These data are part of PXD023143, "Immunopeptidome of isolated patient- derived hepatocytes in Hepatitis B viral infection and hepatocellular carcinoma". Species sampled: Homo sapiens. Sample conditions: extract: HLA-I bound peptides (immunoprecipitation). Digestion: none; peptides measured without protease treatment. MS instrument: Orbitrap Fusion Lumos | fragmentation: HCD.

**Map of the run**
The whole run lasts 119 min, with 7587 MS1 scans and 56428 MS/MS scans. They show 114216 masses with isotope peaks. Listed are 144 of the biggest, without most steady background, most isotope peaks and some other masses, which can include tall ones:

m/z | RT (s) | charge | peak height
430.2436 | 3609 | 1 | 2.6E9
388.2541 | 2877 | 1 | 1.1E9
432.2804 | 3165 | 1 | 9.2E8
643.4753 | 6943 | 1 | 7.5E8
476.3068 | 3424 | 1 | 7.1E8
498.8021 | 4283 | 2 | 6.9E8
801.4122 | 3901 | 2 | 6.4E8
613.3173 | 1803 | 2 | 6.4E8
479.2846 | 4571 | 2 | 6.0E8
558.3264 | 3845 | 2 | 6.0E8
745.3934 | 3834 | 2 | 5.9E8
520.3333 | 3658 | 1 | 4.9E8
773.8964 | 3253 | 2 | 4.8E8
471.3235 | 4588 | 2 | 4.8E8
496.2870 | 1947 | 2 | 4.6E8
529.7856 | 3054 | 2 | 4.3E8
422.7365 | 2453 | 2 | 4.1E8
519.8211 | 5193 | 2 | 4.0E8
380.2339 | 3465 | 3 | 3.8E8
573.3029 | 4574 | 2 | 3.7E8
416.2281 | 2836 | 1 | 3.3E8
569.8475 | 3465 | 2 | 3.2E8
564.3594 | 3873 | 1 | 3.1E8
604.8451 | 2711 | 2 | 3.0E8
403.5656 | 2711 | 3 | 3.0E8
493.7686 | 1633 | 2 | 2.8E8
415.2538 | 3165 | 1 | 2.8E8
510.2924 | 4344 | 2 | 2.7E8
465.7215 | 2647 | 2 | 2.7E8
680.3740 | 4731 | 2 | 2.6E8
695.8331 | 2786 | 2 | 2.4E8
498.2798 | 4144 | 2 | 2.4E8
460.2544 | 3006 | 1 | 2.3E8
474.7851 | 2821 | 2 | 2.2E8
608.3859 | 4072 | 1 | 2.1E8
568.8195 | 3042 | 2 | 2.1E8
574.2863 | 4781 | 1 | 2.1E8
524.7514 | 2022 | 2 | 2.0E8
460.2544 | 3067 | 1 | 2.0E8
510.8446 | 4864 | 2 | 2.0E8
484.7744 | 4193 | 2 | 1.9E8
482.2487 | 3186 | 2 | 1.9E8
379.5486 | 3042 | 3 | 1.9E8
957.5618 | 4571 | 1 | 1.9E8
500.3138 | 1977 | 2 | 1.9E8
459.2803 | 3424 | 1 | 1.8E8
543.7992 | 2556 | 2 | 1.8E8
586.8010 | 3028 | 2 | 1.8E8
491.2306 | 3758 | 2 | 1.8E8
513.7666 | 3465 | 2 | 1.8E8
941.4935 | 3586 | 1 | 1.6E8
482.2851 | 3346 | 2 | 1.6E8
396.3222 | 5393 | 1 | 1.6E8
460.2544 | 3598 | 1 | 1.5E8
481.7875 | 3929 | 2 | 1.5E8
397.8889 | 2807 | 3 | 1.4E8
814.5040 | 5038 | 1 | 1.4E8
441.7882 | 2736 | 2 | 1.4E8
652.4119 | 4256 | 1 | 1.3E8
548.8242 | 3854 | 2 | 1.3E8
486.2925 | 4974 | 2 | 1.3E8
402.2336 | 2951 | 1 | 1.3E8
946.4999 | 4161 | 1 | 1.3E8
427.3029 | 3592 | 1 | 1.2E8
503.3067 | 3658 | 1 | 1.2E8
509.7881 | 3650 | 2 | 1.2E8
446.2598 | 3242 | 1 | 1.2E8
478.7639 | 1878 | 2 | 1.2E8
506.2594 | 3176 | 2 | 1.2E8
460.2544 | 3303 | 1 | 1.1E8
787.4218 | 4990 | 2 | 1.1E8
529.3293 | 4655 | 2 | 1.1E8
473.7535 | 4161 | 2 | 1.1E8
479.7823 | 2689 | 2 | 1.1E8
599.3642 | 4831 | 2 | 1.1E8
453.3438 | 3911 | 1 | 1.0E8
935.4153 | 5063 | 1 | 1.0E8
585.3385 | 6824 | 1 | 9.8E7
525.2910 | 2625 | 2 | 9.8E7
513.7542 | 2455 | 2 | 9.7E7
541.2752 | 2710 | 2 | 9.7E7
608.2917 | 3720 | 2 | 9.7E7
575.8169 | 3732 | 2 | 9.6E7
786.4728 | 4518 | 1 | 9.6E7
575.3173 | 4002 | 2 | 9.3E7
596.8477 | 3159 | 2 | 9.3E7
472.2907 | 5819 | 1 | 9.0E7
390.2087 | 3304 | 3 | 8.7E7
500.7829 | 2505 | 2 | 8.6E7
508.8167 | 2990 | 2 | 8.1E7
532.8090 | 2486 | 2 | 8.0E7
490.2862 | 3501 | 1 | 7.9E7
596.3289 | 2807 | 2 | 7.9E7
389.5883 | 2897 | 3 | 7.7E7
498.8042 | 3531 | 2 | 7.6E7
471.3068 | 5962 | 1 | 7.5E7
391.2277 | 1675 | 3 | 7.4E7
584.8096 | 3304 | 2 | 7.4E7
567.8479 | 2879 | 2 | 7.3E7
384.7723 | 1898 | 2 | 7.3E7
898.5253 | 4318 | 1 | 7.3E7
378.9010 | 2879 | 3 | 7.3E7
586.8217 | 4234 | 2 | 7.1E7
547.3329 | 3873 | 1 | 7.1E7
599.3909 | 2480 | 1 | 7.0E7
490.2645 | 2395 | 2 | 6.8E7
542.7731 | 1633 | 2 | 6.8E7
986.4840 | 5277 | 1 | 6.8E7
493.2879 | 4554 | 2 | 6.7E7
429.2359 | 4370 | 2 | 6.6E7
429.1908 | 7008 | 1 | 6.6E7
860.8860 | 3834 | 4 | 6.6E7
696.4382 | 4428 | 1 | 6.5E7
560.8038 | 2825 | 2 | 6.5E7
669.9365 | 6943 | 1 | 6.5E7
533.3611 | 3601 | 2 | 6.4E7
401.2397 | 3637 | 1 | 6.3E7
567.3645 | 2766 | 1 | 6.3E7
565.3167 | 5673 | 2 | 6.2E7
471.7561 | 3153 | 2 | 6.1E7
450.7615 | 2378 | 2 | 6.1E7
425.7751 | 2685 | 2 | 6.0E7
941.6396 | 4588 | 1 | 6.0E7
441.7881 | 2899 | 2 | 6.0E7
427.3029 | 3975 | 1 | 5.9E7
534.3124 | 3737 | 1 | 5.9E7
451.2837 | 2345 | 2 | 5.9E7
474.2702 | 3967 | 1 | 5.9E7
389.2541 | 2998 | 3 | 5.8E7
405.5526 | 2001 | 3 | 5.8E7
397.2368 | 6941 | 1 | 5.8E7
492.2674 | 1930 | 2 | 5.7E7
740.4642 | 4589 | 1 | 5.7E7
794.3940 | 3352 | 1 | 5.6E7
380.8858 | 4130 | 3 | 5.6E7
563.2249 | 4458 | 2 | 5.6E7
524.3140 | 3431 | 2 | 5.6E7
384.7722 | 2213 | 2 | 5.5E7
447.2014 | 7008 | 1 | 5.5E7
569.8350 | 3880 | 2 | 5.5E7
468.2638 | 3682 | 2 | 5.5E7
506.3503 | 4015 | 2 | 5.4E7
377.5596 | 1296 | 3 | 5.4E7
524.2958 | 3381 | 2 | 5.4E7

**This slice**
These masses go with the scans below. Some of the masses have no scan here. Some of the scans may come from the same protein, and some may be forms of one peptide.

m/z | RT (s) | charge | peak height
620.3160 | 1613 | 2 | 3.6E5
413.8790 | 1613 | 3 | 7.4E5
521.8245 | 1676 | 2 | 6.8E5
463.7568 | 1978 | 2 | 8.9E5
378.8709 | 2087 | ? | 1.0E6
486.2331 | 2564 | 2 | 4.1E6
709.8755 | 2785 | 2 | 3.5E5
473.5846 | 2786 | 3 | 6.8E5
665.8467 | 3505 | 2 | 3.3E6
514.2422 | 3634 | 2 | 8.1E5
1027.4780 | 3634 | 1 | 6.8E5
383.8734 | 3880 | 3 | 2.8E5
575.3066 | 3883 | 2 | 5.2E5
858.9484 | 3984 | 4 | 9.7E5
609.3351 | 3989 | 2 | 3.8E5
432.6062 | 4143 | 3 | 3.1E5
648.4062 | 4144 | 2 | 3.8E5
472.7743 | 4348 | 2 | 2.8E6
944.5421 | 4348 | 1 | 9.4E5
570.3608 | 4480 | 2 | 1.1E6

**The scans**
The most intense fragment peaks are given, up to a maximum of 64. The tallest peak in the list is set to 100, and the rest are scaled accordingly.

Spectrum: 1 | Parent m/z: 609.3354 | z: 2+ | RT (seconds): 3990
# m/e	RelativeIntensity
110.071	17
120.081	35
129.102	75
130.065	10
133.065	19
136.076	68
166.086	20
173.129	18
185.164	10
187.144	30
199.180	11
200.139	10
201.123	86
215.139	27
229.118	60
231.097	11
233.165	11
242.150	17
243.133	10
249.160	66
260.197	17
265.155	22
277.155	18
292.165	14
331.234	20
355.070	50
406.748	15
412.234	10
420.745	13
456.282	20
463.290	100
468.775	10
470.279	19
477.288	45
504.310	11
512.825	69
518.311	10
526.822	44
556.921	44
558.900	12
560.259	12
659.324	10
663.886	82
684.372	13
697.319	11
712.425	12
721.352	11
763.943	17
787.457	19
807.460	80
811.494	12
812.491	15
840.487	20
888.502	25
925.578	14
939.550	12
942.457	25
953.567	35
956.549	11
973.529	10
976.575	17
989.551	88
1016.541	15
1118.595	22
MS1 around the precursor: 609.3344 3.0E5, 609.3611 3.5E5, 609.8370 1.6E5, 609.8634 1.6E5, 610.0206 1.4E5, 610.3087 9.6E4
Top candidate: VETTEDLVAKL
Confidence: 99%
Alternatives: none
Ions assigned: 201.123 (a2); 229.118 (b2); 260.197 (y2); 331.234 (y3); 560.259 (b5); 787.457 (y7); 888.502 (y8); 989.551 (y9); 1118.595 (y10)

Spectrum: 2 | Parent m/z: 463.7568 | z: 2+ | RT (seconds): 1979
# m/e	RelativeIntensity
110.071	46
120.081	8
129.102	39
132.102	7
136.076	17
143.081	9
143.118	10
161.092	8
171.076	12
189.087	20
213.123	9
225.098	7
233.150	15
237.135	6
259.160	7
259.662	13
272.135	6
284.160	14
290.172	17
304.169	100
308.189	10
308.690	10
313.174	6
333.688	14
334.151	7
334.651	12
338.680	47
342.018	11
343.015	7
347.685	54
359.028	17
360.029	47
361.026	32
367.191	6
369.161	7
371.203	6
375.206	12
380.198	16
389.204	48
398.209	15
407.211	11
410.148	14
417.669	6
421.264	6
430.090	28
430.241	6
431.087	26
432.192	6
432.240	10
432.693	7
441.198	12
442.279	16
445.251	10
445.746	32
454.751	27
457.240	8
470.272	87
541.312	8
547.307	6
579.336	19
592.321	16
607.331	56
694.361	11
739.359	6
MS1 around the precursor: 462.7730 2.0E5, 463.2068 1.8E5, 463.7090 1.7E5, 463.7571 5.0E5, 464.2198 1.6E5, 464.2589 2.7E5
Top candidate: RDVVHSTL
Confidence: 99%
Alternatives: none
Ions assigned: 110.071 (immonium H); 132.102 (y1); 161.092 (internal-ST-CO); 171.076 (internal-ST-H2O); 189.087 (internal-ST); 225.098 (internal-HS); 233.150 (y2); 237.135 (internal-VH); 272.135 (b2); 304.169 (b5^2+); 338.680 (b6-H2O^2+); 347.685 (b6^2+); 371.203 (b3); 389.204 (b7-H2O^2+); 398.209 (b7^2+); 442.279 (a4); 454.751 (precursor-H2O^2+); 457.240 (y4); 470.272 (b4); 579.336 (a5); 607.331 (b5); 694.361 (b6)

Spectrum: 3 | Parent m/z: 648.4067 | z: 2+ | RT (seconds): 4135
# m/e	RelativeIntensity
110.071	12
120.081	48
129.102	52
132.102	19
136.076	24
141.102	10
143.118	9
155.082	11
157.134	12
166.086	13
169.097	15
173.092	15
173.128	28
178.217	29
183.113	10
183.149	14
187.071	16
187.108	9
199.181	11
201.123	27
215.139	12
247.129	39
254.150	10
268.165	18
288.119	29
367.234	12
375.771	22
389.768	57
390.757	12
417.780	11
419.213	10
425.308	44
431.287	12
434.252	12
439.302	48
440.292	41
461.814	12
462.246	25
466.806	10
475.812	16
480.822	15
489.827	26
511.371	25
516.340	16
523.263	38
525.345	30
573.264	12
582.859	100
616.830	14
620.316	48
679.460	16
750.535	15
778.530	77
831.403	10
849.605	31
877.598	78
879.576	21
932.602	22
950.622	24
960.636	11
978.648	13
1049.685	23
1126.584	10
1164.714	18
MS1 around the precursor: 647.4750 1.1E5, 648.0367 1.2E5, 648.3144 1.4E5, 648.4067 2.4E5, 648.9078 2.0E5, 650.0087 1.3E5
Top candidate: RLKLPAVVTADL
Confidence: 99%
Alternatives: none
Ions assigned: 132.102 (y1); 141.102 (internal-PA-CO); 155.082 (internal-TA-H2O); 169.097 (internal-PA); 173.092 (internal-TA); 173.128 (internal-VT-CO); 183.113 (internal-VT-H2O); 187.071 (internal-AD); 201.123 (internal-VT); 247.129 (y2); 268.165 (internal-PAV); 288.119 (internal-TAD); 367.234 (internal-PAVV); 389.768 (b7^2+); 419.213 (y4); 439.302 (b8^2+); 480.822 (b9-H2O^2+); 489.827 (b9^2+); 511.371 (b4); 516.340 (b10-H2O^2+); 525.345 (b10^2+); 582.859 (b11^2+); 679.460 (b6); 750.535 (a7); 778.530 (b7); 849.605 (a8); 877.598 (b8); 960.636 (b9-H2O); 978.648 (b9); 1049.685 (b10); 1164.714 (b11)

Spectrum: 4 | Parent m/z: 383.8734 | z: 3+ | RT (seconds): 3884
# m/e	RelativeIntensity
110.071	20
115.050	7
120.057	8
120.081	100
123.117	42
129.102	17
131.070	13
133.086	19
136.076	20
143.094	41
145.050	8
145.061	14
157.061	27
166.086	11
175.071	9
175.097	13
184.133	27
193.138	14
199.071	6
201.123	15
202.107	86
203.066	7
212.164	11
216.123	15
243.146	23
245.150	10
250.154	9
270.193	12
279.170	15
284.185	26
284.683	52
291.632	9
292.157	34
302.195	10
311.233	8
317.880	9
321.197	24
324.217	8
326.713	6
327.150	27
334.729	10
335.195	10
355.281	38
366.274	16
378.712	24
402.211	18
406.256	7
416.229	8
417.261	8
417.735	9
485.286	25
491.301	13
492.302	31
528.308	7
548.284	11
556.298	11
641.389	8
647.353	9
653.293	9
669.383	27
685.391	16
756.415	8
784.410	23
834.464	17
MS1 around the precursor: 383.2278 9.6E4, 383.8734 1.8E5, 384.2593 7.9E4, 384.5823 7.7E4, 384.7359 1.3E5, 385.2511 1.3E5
Top candidate: LSDVLLDDIF
Confidence: 99%
Alternatives: none
Ions assigned: 120.081 (immonium F); 166.086 (y1); 201.123 (b2); 279.170 (y2); 528.308 (b5); 641.389 (b6); 756.415 (b7); 834.464 (y7)

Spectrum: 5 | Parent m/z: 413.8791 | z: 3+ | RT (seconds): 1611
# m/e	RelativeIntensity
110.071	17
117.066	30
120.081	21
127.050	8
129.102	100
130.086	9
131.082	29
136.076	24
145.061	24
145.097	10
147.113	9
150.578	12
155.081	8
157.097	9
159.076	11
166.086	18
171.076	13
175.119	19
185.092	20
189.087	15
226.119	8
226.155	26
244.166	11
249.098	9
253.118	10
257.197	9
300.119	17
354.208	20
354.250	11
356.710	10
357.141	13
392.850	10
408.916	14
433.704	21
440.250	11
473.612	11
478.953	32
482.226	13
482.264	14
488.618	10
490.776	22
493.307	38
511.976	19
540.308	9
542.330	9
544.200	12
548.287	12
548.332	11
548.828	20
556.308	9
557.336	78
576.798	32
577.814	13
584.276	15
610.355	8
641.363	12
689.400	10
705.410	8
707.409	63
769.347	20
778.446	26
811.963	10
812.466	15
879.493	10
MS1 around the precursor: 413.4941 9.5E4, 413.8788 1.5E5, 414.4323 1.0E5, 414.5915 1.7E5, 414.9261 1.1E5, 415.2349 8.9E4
Top candidate: SGDTTAPKKTSF
Confidence: 99%
Alternatives: none
Ions assigned: 117.066 (a2); 120.081 (immonium F); 127.050 (b2-H2O); 145.061 (b2); 166.086 (y1); 253.118 (y2); 354.208 (y6^2+); 354.250 (internal-PKK); 440.250 (y8^2+); 482.264 (y4); 490.776 (y9^2+); 542.330 (internal-PKKTS); 548.287 (y10^2+); 576.798 (y11^2+); 610.355 (y5); 689.400 (y6-H2O); 707.409 (y6); 778.446 (y7); 879.493 (y8)

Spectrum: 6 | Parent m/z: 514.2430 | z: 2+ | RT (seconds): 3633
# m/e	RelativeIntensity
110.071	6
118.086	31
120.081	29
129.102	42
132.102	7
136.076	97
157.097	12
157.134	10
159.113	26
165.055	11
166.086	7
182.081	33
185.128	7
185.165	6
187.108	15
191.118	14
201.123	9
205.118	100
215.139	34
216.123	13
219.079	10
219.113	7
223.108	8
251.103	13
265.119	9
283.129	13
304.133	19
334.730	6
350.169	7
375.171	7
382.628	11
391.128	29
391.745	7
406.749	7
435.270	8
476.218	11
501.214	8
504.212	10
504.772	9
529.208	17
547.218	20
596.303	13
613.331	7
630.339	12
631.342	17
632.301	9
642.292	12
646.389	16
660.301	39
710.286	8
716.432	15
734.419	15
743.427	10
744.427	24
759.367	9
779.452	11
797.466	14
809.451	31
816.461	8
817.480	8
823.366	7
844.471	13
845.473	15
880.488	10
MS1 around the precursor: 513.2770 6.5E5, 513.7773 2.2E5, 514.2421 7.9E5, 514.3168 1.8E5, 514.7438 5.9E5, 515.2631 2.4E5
Top candidate: GVM[+15.9949]AGDIYSV
Confidence: 99%
Alternatives: none
Ions assigned: 118.086 (y1); 129.102 (a2); 136.076 (immonium Y); 157.097 (b2); 187.108 (y2-H2O); 205.118 (y2); 219.079 (internal-M[+15.9949]A); 223.108 (internal-YS-CO); 251.103 (internal-YS); 304.133 (b3); 350.169 (y3-H2O); 375.171 (b4); 391.128 (internal-M[+15.9949]AGD); 529.208 (b6-H2O); 547.218 (b6); 596.303 (b7-CH4SO); 642.292 (b7-H2O); 660.301 (b7); 759.367 (b8-CH4SO); 823.366 (b8)

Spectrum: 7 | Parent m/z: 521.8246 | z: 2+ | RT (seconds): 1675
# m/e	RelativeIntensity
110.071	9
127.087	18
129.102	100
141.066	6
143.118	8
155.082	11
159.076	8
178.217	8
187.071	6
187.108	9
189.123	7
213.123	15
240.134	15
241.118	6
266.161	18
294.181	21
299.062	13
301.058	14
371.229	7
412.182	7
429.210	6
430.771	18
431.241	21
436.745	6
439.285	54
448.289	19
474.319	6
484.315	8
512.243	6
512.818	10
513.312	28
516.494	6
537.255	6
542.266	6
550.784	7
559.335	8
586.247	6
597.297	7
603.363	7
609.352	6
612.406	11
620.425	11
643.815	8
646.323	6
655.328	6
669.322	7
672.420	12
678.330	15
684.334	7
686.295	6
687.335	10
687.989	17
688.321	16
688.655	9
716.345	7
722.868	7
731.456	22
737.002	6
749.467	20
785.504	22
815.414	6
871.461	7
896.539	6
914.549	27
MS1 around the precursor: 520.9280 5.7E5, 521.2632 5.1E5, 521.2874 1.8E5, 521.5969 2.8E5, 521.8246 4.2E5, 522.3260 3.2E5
Top candidate: KELLKHKF
Confidence: 99%
Alternatives: none
Ions assigned: 110.071 (immonium H); 240.134 (b2-H2O); 241.118 (b2-NH3); 294.181 (y2); 371.229 (b3); 430.771 (b7-NH3^2+); 431.241 (y3); 439.285 (b7^2+); 484.315 (b4); 512.818 (precursor-H2O^2+); 513.312 (precursor-NH3^2+); 559.335 (y4); 612.406 (b5); 672.420 (y5); 731.456 (b6-H2O); 749.467 (b6); 785.504 (y6); 896.539 (y7-H2O); 914.549 (y7)

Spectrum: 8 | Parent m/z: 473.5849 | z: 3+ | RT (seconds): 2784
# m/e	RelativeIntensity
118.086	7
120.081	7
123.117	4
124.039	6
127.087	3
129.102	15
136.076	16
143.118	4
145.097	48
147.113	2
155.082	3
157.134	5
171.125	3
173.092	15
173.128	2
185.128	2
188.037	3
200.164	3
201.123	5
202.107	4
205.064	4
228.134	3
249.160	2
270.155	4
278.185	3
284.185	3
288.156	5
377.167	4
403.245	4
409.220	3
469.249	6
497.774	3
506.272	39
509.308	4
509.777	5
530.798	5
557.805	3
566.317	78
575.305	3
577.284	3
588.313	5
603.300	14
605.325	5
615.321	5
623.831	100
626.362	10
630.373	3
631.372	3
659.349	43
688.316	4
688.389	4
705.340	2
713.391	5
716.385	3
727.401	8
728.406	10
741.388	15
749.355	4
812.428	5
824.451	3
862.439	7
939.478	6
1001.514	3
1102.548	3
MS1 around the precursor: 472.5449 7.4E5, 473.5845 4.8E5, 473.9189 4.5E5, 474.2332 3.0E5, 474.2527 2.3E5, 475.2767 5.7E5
Top candidate: TADLRLNEPRYA
Confidence: 99%
Alternatives: none
Ions assigned: 136.076 (immonium Y); 145.097 (a2); 155.082 (b2-H2O); 173.092 (b2); 228.134 (internal-LN); 409.220 (y3); 506.272 (y4); 509.777 (y8^2+); 557.805 (y9-NH3^2+); 566.317 (y9^2+); 575.305 (b10-NH3^2+); 615.321 (y10-NH3^2+); 623.831 (y10^2+); 659.349 (y11^2+); 749.355 (y6); 862.439 (y7); 1001.514 (y8-NH3)

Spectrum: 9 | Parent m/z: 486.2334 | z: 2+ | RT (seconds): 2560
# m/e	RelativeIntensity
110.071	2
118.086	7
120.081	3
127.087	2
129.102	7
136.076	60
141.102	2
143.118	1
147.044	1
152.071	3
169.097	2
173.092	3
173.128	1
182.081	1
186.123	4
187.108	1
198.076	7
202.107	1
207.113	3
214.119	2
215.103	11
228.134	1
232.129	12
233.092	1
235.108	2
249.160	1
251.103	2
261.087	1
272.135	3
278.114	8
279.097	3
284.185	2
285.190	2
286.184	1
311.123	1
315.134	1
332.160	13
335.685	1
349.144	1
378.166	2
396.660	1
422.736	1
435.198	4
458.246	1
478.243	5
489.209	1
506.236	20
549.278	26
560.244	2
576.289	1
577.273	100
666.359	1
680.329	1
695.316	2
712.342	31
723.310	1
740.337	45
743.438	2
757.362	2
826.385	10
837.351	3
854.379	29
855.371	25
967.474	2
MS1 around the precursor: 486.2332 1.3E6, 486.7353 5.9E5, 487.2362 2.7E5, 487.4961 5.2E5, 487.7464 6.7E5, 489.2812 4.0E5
Top candidate: RDYAAYNV
Confidence: 99%
Alternatives: none
Ions assigned: 118.086 (y1); 136.076 (immonium Y); 207.113 (internal-YA-CO); 214.119 (y2-H2O); 215.103 (y2-NH3); 232.129 (y2); 235.108 (internal-YA); 251.103 (internal-DY-CO); 272.135 (b2); 278.114 (internal-YN); 279.097 (internal-DY); 378.166 (y3-NH3); 435.198 (b3); 478.243 (a4); 489.209 (b4-NH3); 506.236 (b4); 549.278 (a5); 560.244 (b5-NH3); 577.273 (b5); 712.342 (a6); 723.310 (b6-NH3); 740.337 (b6); 826.385 (a7); 837.351 (b7-NH3); 854.379 (b7)

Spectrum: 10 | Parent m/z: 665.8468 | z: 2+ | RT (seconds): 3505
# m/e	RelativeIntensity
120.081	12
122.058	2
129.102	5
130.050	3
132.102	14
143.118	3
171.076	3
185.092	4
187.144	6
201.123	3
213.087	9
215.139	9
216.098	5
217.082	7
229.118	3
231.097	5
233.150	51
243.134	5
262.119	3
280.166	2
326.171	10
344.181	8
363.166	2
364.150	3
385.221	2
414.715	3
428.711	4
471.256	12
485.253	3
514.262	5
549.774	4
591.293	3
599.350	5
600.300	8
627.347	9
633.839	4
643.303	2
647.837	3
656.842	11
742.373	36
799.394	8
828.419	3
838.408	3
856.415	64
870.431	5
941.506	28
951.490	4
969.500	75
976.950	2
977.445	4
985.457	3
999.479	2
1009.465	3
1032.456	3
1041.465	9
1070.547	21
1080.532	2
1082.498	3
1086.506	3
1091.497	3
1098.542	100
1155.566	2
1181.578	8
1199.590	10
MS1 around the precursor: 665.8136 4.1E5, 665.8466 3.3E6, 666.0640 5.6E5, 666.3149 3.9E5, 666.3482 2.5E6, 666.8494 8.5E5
Top candidate: VEREIDGGLETL
Confidence: 99%
Alternatives: none
Ions assigned: 132.102 (y1); 201.123 (a2); 213.087 (internal-ET-H2O); 215.139 (y2-H2O); 229.118 (b2); 231.097 (internal-ET); 233.150 (y2); 243.134 (internal-EI); 344.181 (y3-H2O); 385.221 (b3); 428.711 (b8^2+); 485.253 (b9^2+); 514.262 (b4); 549.774 (b10^2+); 591.293 (b11-H2O^2+); 599.350 (a5); 600.300 (b11^2+); 627.347 (b5); 656.842 (precursor-H2O^2+); 742.373 (b6); 799.394 (b7); 828.419 (a8); 838.408 (b8-H2O); 856.415 (b8); 941.506 (a9); 951.490 (b9-H2O); 969.500 (b9); 1070.547 (a10); 1080.532 (b10-H2O); 1098.542 (b10); 1181.578 (b11-H2O); 1199.590 (b11)

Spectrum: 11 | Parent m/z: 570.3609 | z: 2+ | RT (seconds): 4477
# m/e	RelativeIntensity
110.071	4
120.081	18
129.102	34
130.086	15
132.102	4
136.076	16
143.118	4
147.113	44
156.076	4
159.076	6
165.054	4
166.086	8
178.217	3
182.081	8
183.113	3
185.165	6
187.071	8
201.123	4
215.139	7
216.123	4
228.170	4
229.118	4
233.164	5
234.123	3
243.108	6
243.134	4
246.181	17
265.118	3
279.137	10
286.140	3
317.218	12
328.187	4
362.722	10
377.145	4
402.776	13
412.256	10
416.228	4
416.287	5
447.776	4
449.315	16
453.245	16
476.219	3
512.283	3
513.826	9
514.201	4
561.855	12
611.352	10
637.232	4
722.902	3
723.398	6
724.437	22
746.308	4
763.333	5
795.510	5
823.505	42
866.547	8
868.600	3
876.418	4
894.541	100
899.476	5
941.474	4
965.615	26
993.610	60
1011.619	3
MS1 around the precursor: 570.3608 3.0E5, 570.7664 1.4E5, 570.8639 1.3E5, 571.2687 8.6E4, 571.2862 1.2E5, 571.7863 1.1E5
Top candidate: [+42.0106]-AELRVLVAVK
Confidence: 99%
Alternatives: none
Ions assigned: 129.102 (y1-H2O); 130.086 (y1-NH3); 147.113 (y1); 215.139 (internal-EL-CO); 228.170 (y2-H2O); 243.134 (internal-EL); 246.181 (y2); 317.218 (y3); 328.187 (a3); 362.722 (b6^2+); 412.256 (b7^2+); 416.287 (y4); 447.776 (b8^2+); 449.315 (y8^2+); 512.283 (b4); 611.352 (b5); 724.437 (b6); 795.510 (a7); 823.505 (b7); 866.547 (a8); 894.541 (b8); 965.615 (a9); 993.610 (b9)

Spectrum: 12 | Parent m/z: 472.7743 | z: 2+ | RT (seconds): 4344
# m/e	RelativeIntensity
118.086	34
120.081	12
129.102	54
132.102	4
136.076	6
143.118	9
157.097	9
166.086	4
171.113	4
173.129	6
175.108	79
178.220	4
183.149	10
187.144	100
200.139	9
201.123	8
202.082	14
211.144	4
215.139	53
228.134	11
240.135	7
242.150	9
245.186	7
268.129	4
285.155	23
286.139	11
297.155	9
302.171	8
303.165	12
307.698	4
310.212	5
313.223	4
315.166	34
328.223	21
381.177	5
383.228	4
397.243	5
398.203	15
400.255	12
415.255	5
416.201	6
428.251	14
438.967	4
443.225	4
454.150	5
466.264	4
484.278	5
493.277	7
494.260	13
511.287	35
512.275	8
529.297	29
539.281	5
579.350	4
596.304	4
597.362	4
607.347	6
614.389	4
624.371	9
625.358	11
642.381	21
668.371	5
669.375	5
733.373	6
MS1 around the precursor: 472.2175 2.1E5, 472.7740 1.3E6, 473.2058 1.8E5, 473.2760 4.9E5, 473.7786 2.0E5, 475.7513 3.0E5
Top candidate: TLLSNIQGV
Confidence: 99%
Alternatives: none
Ions assigned: 118.086 (y1); 157.097 (y2-H2O); 173.129 (internal-LS-CO); 175.108 (y2); 187.144 (a2); 200.139 (internal-NI-CO); 201.123 (internal-LS); 202.082 (internal-SN); 215.139 (b2); 228.134 (internal-NI); 242.150 (internal-IQ); 285.155 (y3-H2O); 286.139 (y3-NH3); 297.155 (internal-LSN-H2O); 303.165 (y3); 310.212 (b3-H2O); 315.166 (internal-LSN); 328.223 (b3); 397.243 (b4-H2O); 415.255 (b4); 428.251 (internal-LLSN); 443.225 (internal-SNIQ); 511.287 (b5-H2O); 512.275 (b5-NH3); 529.297 (b5); 614.389 (a6); 624.371 (b6-H2O); 625.358 (b6-NH3); 642.381 (b6)

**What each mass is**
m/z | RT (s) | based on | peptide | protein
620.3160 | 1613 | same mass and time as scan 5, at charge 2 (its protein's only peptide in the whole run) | SGDTTAPKKTSF | NDUFV1 (rests on one peptide)
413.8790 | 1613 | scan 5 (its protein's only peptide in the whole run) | SGDTTAPKKTSF | NDUFV1 (rests on one peptide)
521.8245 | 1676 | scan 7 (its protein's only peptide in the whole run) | KELLKHKF | STK24 (or a close relative) (rests on one peptide)
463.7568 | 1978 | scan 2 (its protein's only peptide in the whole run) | RDVVHSTL | TRMT10A (rests on one peptide)
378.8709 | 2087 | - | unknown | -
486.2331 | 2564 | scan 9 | RDYAAYNV | GLRX5
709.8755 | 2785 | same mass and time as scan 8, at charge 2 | TADLRLNEPRYA | ETFB
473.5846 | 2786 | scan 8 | TADLRLNEPRYA | ETFB
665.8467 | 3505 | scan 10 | VEREIDGGLETL | ETFB
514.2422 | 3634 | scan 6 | GVM[+15.9949]AGDIYSV | PLIN2
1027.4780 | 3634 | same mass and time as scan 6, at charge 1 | GVM[+15.9949]AGDIYSV | PLIN2
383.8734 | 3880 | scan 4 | LSDVLLDDIF | ARFGEF1
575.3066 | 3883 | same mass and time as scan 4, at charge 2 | LSDVLLDDIF | ARFGEF1
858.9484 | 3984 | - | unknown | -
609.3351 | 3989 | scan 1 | VETTEDLVAKL | ETFB
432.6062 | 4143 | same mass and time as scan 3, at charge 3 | RLKLPAVVTADL | ETFB
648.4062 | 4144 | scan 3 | RLKLPAVVTADL | ETFB
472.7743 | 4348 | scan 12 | TLLSNIQGV | PLIN2
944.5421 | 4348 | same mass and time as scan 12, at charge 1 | TLLSNIQGV | PLIN2
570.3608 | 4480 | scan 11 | [+42.0106]-AELRVLVAVK | ETFB

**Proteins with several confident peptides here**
- Scans 1, 3, 8, 10 and 11: 5 peptides of Electron transfer flavoprotein subunit beta (ETFB, P38117). These scans cover residues 2-11, 162-193 and 239-249 of its 255 residues.
- Scans 6 and 12: 2 peptides of Perilipin-2 (PLIN2, Q99541). These scans cover residues 327-335 and 347-356 of its 437 residues.